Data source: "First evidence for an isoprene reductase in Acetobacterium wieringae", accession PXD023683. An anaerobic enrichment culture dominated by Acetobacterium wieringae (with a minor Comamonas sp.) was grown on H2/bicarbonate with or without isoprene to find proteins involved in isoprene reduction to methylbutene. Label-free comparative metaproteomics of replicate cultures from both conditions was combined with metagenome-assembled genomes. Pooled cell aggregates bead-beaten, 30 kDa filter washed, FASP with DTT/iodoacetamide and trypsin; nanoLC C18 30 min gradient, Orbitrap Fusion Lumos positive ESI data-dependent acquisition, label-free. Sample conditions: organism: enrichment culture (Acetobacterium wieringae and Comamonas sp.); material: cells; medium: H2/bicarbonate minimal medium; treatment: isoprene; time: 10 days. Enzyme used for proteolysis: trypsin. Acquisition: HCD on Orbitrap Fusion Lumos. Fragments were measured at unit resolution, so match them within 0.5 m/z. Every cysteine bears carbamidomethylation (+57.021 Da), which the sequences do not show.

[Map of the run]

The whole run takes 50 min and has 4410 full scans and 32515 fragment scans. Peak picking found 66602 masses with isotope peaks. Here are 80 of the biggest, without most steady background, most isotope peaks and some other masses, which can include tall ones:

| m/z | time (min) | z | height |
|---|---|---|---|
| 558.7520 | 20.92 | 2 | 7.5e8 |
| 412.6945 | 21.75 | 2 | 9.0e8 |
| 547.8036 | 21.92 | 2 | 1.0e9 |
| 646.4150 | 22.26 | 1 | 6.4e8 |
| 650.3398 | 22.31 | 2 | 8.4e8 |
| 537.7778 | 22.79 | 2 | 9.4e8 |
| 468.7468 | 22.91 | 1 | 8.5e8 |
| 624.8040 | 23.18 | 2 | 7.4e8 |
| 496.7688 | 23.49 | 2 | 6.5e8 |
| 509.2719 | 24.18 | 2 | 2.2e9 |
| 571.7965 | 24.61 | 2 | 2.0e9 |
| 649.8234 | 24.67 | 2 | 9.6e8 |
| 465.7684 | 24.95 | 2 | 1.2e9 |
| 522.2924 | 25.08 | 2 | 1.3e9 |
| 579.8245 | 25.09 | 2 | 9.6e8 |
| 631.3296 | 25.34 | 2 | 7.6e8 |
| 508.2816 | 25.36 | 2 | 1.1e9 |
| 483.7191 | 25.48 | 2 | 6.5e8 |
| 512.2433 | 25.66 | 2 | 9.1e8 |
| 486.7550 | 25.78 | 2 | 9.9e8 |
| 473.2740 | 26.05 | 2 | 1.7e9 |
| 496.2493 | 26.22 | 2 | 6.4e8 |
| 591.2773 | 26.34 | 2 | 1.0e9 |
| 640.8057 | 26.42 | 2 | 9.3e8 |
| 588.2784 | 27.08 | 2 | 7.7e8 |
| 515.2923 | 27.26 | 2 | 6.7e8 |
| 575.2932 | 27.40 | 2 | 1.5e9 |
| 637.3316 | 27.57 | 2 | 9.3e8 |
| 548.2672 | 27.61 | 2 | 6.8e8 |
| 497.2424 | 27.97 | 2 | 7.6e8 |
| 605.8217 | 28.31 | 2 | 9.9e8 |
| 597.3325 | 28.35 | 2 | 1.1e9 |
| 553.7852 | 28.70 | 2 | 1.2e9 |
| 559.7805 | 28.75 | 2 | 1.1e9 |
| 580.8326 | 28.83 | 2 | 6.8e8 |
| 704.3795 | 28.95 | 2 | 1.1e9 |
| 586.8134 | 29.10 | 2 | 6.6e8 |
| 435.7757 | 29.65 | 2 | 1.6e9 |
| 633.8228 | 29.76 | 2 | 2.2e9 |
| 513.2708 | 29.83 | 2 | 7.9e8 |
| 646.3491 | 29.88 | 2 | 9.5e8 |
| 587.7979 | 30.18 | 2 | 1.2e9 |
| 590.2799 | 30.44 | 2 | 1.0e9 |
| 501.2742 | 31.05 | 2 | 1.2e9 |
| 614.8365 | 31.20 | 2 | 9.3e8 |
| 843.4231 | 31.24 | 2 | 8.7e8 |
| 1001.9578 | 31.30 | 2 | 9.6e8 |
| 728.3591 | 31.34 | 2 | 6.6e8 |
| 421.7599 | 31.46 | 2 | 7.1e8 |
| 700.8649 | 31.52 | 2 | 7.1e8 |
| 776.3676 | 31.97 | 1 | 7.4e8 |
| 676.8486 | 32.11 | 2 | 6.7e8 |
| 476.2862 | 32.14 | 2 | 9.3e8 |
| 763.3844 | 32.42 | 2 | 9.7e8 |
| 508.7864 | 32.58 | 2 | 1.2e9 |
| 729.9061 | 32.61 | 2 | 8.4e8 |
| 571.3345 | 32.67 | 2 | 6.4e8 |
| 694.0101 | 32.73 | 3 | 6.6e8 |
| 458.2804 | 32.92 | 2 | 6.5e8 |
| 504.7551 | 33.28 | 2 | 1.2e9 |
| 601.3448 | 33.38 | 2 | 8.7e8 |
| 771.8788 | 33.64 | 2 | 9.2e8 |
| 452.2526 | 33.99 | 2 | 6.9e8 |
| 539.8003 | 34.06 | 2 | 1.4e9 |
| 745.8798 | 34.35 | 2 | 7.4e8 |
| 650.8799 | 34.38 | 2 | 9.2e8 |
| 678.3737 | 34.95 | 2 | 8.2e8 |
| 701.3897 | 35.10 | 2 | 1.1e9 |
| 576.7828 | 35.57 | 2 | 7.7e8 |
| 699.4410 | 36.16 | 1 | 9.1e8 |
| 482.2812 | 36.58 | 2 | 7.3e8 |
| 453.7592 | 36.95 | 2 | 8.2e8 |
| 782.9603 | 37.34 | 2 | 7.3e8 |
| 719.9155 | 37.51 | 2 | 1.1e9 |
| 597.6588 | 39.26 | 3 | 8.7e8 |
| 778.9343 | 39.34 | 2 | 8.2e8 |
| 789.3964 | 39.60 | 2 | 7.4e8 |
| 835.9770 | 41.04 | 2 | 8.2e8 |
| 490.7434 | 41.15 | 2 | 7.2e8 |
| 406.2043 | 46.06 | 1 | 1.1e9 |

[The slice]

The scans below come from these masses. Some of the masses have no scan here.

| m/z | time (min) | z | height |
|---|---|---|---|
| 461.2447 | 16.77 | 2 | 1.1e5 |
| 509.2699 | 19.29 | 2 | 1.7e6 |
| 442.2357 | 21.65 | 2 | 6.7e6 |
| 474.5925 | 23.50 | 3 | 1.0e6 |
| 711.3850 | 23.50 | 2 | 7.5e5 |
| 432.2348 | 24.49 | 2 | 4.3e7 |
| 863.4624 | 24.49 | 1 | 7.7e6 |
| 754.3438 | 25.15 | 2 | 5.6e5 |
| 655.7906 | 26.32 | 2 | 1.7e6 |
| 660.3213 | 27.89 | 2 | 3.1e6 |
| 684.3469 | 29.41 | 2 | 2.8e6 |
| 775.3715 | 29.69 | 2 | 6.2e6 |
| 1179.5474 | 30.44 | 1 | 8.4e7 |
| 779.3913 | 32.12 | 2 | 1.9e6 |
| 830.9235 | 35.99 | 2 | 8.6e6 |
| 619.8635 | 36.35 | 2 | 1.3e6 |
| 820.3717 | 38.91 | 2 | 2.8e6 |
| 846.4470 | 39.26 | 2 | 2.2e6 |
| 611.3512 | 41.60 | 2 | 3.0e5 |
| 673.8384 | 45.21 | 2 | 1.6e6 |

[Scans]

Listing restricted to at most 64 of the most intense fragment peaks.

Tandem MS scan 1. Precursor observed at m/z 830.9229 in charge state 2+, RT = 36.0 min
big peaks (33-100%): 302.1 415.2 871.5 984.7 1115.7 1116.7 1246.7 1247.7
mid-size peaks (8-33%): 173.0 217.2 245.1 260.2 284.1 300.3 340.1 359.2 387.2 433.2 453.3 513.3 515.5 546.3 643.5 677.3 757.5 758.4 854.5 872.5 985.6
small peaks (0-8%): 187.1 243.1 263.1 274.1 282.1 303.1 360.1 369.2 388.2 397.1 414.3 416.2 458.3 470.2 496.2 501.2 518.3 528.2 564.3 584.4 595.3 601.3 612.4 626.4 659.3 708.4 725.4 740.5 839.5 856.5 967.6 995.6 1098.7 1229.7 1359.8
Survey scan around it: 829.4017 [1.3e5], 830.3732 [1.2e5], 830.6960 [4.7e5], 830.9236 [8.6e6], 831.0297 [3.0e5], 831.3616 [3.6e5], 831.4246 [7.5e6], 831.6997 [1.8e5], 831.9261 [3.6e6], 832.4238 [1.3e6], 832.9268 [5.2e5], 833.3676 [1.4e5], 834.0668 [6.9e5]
Proposed sequence: DGEIMMINNQGVVIK (99%)
Interpreted peaks: 260.2 is y2; 359.2 is y3; 458.3 is y4; 515.5 is y5; 643.5 is y6; 757.5 is y7; 871.5 is y8; 984.7 is y9; 1115.7 is y10; 1246.7 is y11; 1359.8 is y12; 173.0 is b2; 302.1 is b3; 415.2 is b4; 546.3 is b5; 677.3 is b6; 243.1 is y2-NH3; 626.4 is y6-NH3; 740.5 is y7-NH3; 854.5 is y8-NH3; 967.6 is y9-NH3; 1098.7 is y10-NH3; 1229.7 is y11-NH3; 284.1 is b3-H2O; 397.1 is b4-H2O; 528.2 is b5-H2O; 659.3 is b6-H2O; 274.1 is a3; 387.2 is a4; 518.3 is a5; 360.1 is y3 13C; 416.2 is b4 13C; 758.4 is y7 13C; 872.5 is y8 13C; 985.6 is y9 13C; 1116.7 is y10 13C; 1247.7 is y11 13C

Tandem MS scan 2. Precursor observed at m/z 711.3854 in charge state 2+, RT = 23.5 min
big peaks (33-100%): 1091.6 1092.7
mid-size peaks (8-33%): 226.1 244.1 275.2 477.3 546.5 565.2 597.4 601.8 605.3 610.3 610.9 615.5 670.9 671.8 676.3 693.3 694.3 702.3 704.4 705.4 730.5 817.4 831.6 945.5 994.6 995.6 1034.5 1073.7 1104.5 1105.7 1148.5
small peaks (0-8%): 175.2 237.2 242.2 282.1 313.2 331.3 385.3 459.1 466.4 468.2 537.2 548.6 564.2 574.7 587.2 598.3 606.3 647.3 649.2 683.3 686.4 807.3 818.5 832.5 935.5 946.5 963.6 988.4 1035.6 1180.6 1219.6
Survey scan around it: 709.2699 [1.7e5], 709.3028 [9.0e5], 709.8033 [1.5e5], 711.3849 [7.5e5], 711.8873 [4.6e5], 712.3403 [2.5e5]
Proposed sequence: SDKPYTDQVIKK (99%)
Interpreted peaks: 275.2 is y2; 615.5 is y5; 730.5 is y6; 831.6 is y7; 994.6 is y8; 1091.6 is y9; 546.5 is y9++; 1219.6 is y10; 610.3 is y10++; 331.3 is b3; 807.3 is b7; 935.5 is b8; 468.2 is b8++; 1034.5 is b9; 597.4 is y5-H2O; 1073.7 is y9-H2O; 313.2 is b3-H2O; 175.2 is a2; 702.3 is precursor-H2O++; 832.5 is y7 13C; 995.6 is y8 13C; 1035.6 is b9 13C; 1092.7 is y9 13C

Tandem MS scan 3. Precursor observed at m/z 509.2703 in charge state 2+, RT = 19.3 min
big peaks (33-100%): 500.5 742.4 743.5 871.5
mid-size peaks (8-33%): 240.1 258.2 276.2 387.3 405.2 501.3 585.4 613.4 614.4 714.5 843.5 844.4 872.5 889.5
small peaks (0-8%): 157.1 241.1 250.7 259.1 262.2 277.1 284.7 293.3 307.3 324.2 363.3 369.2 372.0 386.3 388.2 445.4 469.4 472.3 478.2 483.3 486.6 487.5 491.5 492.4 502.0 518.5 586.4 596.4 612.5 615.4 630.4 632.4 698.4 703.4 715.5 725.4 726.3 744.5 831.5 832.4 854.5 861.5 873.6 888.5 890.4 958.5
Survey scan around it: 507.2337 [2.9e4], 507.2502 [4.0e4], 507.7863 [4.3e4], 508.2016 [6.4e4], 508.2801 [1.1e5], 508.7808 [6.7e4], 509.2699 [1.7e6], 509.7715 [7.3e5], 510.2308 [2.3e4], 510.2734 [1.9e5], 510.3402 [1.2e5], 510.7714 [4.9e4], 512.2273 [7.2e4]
Proposed sequence: RTQNIEEK (98%)
Interpreted peaks: 276.2 is y2; 405.2 is y3; 632.4 is y5; 861.5 is y7; 258.2 is b2; 386.3 is b3; 613.4 is b5; 742.4 is b6; 871.5 is b7; 387.3 is y3-H2O; 240.1 is b2-H2O; 369.2 is b3-NH3; 483.3 is b4-NH3; 596.4 is b5-NH3; 725.4 is b6-NH3; 854.5 is b7-NH3; 472.3 is a4; 585.4 is a5; 714.5 is a6; 843.5 is y7-H2O or a7; 500.5 is precursor-H2O++; 726.3 is b6-NH3 13C; 743.5 is b6 13C; 872.5 is b7 13C

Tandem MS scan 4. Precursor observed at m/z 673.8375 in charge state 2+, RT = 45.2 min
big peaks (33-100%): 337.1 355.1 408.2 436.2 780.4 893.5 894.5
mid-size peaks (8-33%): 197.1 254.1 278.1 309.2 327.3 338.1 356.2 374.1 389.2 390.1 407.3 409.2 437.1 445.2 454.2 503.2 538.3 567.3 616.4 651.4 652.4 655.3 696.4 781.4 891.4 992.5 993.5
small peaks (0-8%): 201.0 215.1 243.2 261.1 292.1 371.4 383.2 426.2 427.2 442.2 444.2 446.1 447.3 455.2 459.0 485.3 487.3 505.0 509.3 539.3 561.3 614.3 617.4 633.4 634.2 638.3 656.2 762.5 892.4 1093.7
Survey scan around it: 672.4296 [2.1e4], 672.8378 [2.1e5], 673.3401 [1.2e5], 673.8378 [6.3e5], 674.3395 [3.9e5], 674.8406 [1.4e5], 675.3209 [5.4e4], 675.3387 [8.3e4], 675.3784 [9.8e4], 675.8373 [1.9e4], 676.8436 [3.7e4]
Proposed sequence: not identified

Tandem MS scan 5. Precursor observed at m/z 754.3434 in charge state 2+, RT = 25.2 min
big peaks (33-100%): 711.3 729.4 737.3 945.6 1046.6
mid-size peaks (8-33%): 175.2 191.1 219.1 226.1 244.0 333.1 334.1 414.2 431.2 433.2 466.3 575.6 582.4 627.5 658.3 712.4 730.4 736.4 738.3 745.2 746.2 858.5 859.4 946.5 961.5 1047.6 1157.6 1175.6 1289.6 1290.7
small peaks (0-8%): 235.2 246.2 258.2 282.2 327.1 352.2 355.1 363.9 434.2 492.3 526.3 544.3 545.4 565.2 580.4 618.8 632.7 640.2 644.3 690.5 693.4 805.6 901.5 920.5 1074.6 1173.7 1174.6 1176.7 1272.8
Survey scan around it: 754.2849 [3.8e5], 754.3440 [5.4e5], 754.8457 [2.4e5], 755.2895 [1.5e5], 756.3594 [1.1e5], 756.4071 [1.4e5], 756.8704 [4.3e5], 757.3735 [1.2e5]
Proposed sequence: SMNETSEANINAAR (99%)
Interpreted peaks: 175.2 is y1; 246.2 is y2; 431.2 is y4; 544.3 is y5; 658.3 is y6; 729.4 is y7; 858.5 is y8; 945.6 is y9; 1046.6 is y10; 1175.6 is y11; 1289.6 is y12; 711.3 is y13++; 219.1 is b2; 333.1 is b3; 414.2 is y4-NH3; 526.3 is y5-H2O; 1157.6 is y11-H2O; 1272.8 is y12-NH3; 191.1 is a2; 730.4 is y7 13C; 859.4 is y8 13C; 946.5 is y9 13C; 1047.6 is y10 13C; 1176.7 is y11 13C; 1290.7 is y12 13C

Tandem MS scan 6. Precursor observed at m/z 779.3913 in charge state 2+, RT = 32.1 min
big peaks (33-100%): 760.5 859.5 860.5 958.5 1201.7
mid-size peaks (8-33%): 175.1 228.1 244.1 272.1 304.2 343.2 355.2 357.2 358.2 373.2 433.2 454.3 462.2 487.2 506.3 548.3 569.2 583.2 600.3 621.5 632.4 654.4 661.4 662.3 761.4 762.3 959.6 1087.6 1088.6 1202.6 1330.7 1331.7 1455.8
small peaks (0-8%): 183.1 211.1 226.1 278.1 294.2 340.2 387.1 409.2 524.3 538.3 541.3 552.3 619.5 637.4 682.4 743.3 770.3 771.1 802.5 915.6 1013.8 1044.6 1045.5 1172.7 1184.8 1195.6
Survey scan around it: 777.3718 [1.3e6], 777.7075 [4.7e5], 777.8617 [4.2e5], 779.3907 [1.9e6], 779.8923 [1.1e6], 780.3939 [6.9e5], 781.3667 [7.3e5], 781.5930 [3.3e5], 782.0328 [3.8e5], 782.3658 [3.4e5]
Proposed sequence: LNENEVVVLDEER (99%)
Interpreted peaks: 175.1 is y1; 304.2 is y2; 433.2 is y3; 548.3 is y4; 661.4 is y5; 760.5 is y6; 859.5 is y7; 958.5 is y8; 1087.6 is y9; 1201.7 is y10; 1330.7 is y11; 228.1 is b2; 357.2 is b3; 600.3 is b5; 743.3 is y6-NH3; 211.1 is b2-NH3; 340.2 is b3-NH3; 454.3 is b4-NH3; 583.2 is b5-NH3; 682.4 is b6-NH3; 662.3 is y5 13C; 860.5 is y7 13C; 959.6 is y8 13C; 1088.6 is y9 13C; 1202.6 is y10 13C; 1331.7 is y11 13C

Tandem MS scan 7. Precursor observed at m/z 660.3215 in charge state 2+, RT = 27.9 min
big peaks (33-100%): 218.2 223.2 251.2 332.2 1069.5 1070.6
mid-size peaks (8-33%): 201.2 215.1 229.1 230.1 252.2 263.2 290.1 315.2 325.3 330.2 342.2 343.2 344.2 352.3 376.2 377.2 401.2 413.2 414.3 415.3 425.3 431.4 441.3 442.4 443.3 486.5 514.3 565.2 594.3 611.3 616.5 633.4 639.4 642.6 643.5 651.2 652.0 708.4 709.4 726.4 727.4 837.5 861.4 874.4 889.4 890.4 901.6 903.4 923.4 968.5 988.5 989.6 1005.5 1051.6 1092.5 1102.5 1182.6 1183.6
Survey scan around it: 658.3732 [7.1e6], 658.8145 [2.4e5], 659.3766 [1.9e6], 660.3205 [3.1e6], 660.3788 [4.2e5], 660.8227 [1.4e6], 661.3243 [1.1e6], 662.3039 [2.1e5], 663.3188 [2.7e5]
Proposed sequence: HLTMENYVNAK (99%)
Interpreted peaks: 218.2 is y2; 332.2 is y3; 431.4 is y4; 708.4 is y6; 837.5 is y7; 968.5 is y8; 1069.5 is y9; 1182.6 is y10; 251.2 is b2; 352.3 is b3; 726.4 is b6; 889.4 is b7; 988.5 is b8; 1102.5 is b9; 201.2 is y2-NH3; 315.2 is y3-NH3; 413.2 is y4-H2O; 414.3 is y4-NH3; 223.2 is a2; 861.4 is a7; 594.3 is y5 or b5-H2O; 727.4 is b6 13C; 890.4 is b7 13C; 989.6 is b8 13C; 1070.6 is y9 13C; 1183.6 is y10 13C

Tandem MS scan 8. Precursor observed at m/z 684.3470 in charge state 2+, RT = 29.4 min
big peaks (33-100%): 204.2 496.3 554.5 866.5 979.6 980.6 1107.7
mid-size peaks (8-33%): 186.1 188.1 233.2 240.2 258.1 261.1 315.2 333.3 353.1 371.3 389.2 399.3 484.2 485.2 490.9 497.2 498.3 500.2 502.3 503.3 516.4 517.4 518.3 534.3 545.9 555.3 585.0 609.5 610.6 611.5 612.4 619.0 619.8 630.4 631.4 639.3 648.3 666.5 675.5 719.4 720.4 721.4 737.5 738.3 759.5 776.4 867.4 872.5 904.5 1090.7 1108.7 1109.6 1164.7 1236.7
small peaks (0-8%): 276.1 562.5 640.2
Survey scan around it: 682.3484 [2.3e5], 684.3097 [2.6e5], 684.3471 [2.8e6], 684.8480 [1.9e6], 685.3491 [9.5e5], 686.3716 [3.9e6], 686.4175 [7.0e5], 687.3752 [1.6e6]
Proposed sequence: MEKLEQLYEGK (99%)
Interpreted peaks: 204.2 is y2; 333.3 is y3; 496.3 is y4; 609.5 is y5; 737.5 is y6; 866.5 is y7; 979.6 is y8; 1107.7 is y9; 554.5 is y9++; 1236.7 is y10; 619.0 is y10++; 261.1 is b2; 389.2 is b3; 502.3 is b4; 631.4 is b5; 759.5 is b6; 872.5 is b7; 1164.7 is b9; 186.1 is y2-H2O; 315.2 is y3-H2O; 719.4 is y6-H2O; 720.4 is y6-NH3; 371.3 is b3-H2O; 233.2 is a2; 675.5 is precursor-H2O++; 497.2 is y4 13C; 503.3 is b4 13C; 610.6 is y5 13C; 721.4 is y6-NH3 13C; 738.3 is y6 13C; 867.4 is y7 13C; 980.6 is y8 13C; 1108.7 is y9 13C

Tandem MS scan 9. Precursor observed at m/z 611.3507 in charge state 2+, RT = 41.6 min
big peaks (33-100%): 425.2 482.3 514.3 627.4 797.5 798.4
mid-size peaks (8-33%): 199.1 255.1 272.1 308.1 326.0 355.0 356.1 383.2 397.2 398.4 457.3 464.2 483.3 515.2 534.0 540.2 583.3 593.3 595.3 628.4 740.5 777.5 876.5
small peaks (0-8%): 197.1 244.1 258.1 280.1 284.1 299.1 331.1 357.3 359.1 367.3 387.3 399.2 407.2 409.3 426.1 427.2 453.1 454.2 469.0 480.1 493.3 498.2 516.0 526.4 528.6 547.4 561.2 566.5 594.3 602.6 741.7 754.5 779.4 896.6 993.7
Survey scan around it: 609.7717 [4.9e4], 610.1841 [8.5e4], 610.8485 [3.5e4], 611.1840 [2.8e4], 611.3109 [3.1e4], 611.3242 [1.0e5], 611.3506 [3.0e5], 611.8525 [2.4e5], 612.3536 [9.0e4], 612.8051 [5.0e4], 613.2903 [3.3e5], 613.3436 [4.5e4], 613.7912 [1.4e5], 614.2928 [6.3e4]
Proposed sequence: [Gln->pyro-Glu]-QTLVGLLGGQPR (99%)
Interpreted peaks: 272.1 is y2; 457.3 is y4; 514.3 is y5; 627.4 is y6; 740.5 is y7; 797.5 is y8; 896.6 is y9; 425.2 is b4; 482.3 is b5; 595.3 is b6; 255.1 is y2-NH3; 383.2 is y3-NH3; 308.1 is b3-H2O; 407.2 is b4-H2O; 464.2 is b5-H2O; 397.2 is a4; 426.1 is b4 13C; 483.3 is b5 13C; 515.2 is y5 13C; 628.4 is y6 13C; 741.7 is y7 13C; 798.4 is y8 13C

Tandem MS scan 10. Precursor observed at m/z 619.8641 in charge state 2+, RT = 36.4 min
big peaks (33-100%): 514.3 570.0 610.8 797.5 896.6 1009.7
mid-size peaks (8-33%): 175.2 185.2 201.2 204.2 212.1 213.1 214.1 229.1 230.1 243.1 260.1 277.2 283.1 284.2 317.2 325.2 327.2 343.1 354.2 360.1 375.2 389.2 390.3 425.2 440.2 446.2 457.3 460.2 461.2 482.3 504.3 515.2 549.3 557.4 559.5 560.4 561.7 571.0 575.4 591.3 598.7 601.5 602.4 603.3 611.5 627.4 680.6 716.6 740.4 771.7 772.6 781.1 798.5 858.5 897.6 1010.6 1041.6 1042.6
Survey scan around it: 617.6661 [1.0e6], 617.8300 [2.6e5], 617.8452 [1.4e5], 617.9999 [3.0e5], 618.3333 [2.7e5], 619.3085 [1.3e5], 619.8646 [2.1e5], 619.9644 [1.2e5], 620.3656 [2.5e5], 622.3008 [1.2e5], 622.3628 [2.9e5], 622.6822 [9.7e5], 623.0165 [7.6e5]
Compared with scan 9, this peptide measures about 17.03 Da heavier. Recurring here: scan 9's y4, y5, y6, y7, y8 and y9.
Proposed sequence: QTLVGLLGGQPR (99%)
Interpreted peaks: 175.2 is y1; 457.3 is y4; 514.3 is y5; 627.4 is y6; 740.4 is y7; 797.5 is y8; 896.6 is y9; 1009.7 is y10; 230.1 is b2; 343.1 is b3; 212.1 is b2-H2O; 213.1 is b2-NH3; 325.2 is b3-H2O; 425.2 is b4-NH3; 482.3 is b5-NH3; 610.8 is precursor-H2O++; 798.5 is y8 13C; 897.6 is y9 13C; 1010.6 is y10 13C

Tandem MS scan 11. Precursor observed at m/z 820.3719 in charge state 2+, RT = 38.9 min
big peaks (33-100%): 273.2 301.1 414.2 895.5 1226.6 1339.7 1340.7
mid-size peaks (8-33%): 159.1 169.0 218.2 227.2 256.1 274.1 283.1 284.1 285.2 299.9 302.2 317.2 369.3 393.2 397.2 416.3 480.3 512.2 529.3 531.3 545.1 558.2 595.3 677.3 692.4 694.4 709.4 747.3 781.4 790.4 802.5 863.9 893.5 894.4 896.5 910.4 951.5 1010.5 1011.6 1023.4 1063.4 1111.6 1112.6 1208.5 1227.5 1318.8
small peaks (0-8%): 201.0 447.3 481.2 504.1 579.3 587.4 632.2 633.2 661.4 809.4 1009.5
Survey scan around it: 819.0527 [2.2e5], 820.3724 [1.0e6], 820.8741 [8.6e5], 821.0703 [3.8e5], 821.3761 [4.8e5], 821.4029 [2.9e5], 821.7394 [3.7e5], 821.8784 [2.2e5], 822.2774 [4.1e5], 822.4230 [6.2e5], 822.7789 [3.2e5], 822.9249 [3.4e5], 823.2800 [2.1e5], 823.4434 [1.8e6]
Proposed sequence: NWLDTDWNDYVAK (99%)
Interpreted peaks: 218.2 is y2; 317.2 is y3; 480.3 is y4; 595.3 is y5; 709.4 is y6; 895.5 is y7; 1010.5 is y8; 1111.6 is y9; 1226.6 is y10; 1339.7 is y11; 301.1 is b2; 414.2 is b3; 529.3 is b4; 201.0 is y2-NH3; 1208.5 is y10-H2O; 661.4 is y11-H2O++; 283.1 is b2-H2O; 284.1 is b2-NH3; 397.2 is b3-NH3; 512.2 is b4-NH3; 273.2 is a2; 159.1 is immonium W; 481.2 is y4 13C; 896.5 is y7 13C; 1011.6 is y8 13C; 1112.6 is y9 13C; 1227.5 is y10 13C; 1340.7 is y11 13C

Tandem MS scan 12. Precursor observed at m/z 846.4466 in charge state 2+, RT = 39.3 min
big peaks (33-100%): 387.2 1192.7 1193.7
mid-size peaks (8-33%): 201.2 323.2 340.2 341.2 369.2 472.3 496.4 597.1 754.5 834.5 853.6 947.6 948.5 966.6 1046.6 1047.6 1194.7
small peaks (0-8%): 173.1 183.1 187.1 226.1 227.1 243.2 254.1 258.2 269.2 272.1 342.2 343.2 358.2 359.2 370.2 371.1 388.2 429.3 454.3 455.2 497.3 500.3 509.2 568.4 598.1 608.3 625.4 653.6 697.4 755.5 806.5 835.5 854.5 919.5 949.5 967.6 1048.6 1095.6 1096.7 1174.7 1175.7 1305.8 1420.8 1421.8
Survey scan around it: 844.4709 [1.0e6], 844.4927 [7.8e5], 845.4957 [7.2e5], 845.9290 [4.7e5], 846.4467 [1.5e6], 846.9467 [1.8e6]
Proposed sequence: EAADIPELVEEHLVK (99%)
Interpreted peaks: 496.4 is y4; 625.4 is y5; 754.5 is y6; 853.6 is y7; 966.6 is y8; 1095.6 is y9; 1192.7 is y10; 597.1 is y10++; 1305.8 is y11; 653.6 is y11++; 1420.8 is y12; 201.2 is b2; 272.1 is b3; 387.2 is b4; 500.3 is b5; 341.2 is y3-H2O; 608.3 is y5-NH3; 1174.7 is y10-H2O; 183.1 is b2-H2O; 254.1 is b3-H2O; 369.2 is b4-H2O; 173.1 is a2; 472.3 is a5; 388.2 is b4 13C; 497.3 is y4 13C; 755.5 is y6 13C; 854.5 is y7 13C; 967.6 is y8 13C; 1096.7 is y9 13C; 1193.7 is y10 13C; 1421.8 is y12 13C

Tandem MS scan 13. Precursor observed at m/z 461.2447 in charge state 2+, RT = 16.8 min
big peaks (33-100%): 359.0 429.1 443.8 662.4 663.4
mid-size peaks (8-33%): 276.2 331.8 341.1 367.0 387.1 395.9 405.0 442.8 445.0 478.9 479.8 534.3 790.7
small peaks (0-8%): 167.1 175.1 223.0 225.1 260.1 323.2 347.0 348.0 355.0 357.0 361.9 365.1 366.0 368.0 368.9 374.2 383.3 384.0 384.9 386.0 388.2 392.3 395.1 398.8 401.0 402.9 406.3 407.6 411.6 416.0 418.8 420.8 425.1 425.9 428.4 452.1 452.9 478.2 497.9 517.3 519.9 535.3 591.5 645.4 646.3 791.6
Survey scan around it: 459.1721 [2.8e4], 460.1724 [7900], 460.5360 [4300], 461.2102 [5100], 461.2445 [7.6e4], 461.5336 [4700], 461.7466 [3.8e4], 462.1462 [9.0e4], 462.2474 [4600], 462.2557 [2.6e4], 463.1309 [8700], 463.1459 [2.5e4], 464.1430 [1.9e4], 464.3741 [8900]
Proposed sequence: MKKEETR (99%)
Interpreted peaks: 175.1 is y1; 276.2 is y2; 405.0 is y3; 534.3 is y4; 662.4 is y5; 331.8 is y5++; 790.7 is y6; 395.9 is y6++; 260.1 is b2; 387.1 is y3-H2O or y6-H2O++; 535.3 is y4 13C; 663.4 is y5 13C; 791.6 is y6 13C

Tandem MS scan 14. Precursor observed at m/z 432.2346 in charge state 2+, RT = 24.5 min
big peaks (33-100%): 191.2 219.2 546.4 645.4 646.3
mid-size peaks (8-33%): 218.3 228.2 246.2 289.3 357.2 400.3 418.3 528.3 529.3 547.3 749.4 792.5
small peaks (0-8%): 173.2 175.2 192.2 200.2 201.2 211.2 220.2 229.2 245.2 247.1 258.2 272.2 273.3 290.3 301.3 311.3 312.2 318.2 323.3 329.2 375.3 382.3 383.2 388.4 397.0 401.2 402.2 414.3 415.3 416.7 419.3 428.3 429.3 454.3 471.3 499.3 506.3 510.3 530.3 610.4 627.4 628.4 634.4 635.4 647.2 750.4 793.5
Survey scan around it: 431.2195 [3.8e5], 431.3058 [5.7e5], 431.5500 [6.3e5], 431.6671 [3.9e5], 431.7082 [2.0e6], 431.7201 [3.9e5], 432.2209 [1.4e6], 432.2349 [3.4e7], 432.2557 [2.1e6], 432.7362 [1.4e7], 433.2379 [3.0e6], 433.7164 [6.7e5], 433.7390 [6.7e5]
Proposed sequence: AFVQEAAK (99%)
Interpreted peaks: 218.3 is y2; 289.3 is y3; 418.3 is y4; 546.4 is y5; 645.4 is y6; 323.3 is y6++; 792.5 is y7; 219.2 is b2; 200.2 is y2-H2O; 400.3 is y4-H2O; 528.3 is y5-H2O; 529.3 is y5-NH3; 428.3 is b4-H2O; 191.2 is a2; 419.3 is y4 13C; 530.3 is y5-NH3 13C; 547.3 is y5 13C; 793.5 is y7 13C

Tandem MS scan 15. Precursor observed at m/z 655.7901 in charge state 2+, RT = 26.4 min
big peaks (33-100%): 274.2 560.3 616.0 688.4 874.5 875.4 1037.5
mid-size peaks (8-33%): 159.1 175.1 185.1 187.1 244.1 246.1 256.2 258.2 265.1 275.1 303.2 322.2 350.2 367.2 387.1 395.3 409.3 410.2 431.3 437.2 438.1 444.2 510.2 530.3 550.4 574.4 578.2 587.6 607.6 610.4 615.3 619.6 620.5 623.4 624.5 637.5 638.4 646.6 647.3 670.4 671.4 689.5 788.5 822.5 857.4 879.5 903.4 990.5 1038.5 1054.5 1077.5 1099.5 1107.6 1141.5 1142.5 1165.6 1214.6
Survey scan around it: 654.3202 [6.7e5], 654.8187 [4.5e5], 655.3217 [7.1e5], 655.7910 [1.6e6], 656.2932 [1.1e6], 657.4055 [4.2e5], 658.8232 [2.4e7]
Proposed sequence: SGEYWQEQQR (98%)
Interpreted peaks: 175.1 is y1; 303.2 is y2; 431.3 is y3; 560.3 is y4; 688.4 is y5; 874.5 is y6; 1037.5 is y7; 274.2 is b3; 437.2 is b4; 623.4 is b5; 670.4 is y5-H2O; 671.4 is y5-NH3; 857.4 is y6-NH3; 256.2 is b3-H2O; 990.5 is b8-H2O; 246.1 is a3; 409.3 is a4; 159.1 is immonium W; 689.5 is y5 13C; 875.4 is y6 13C; 1038.5 is y7 13C

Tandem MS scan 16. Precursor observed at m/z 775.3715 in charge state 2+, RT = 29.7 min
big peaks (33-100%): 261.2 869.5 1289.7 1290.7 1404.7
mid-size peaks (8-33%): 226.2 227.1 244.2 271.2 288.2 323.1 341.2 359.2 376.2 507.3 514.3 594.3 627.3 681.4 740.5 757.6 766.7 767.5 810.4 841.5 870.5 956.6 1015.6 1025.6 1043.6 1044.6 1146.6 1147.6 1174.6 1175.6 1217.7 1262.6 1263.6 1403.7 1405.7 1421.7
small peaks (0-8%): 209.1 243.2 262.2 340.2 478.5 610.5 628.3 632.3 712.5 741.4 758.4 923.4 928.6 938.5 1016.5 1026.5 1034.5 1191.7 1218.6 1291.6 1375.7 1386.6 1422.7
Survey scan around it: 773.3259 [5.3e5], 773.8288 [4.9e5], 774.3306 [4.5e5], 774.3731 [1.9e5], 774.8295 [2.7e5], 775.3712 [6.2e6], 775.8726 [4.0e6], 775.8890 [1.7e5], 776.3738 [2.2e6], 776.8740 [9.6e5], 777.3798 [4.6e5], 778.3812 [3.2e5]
Proposed sequence: MRPELLESSMDNK (99%)
Interpreted peaks: 261.2 is y2; 376.2 is y3; 507.3 is y4; 594.3 is y5; 681.4 is y6; 341.2 is y6++; 810.4 is y7; 923.4 is y8; 1262.6 is y11; 288.2 is b2; 514.3 is b4; 627.3 is b5; 740.5 is b6; 869.5 is b7; 956.6 is b8; 1043.6 is b9; 1174.6 is b10; 1289.7 is b11; 1403.7 is b12; 243.2 is y2-H2O; 244.2 is y2-NH3; 359.2 is y3-NH3; 271.2 is b2-NH3; 610.5 is b5-NH3; 938.5 is b8-H2O; 1025.6 is b9-H2O; 1386.6 is b12-NH3; 712.5 is a6; 841.5 is a7; 928.6 is a8; 1015.6 is a9; 1146.6 is a10; 1375.7 is a12; 766.7 is precursor-H2O++; 628.3 is b5 13C; 741.4 is b6 13C; 870.5 is b7 13C; 1044.6 is b9 13C; 1175.6 is b10 13C; 1263.6 is y11 13C; 1290.7 is b11 13C

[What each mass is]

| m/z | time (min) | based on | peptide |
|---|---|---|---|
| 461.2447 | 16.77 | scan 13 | MKKEETR |
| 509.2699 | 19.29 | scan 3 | RTQNIEEK |
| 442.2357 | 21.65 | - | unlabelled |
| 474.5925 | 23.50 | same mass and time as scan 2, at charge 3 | SDKPYTDQVIKK |
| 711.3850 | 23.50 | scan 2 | SDKPYTDQVIKK |
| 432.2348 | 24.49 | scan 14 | AFVQEAAK |
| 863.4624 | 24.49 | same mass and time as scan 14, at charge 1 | AFVQEAAK |
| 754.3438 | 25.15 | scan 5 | SMNETSEANINAAR |
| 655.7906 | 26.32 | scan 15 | SGEYWQEQQR |
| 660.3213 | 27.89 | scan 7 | HLTMENYVNAK |
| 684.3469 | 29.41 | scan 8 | MEKLEQLYEGK |
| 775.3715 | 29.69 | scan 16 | MRPELLESSMDNK |
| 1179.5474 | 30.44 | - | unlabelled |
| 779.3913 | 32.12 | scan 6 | LNENEVVVLDEER |
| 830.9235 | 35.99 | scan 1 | DGEIMMINNQGVVIK |
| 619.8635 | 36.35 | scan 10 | QTLVGLLGGQPR |
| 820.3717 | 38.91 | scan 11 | NWLDTDWNDYVAK |
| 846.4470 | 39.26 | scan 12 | EAADIPELVEEHLVK |
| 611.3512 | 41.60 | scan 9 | [Gln->pyro-Glu]-QTLVGLLGGQPR |
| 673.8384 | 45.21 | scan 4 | unlabelled |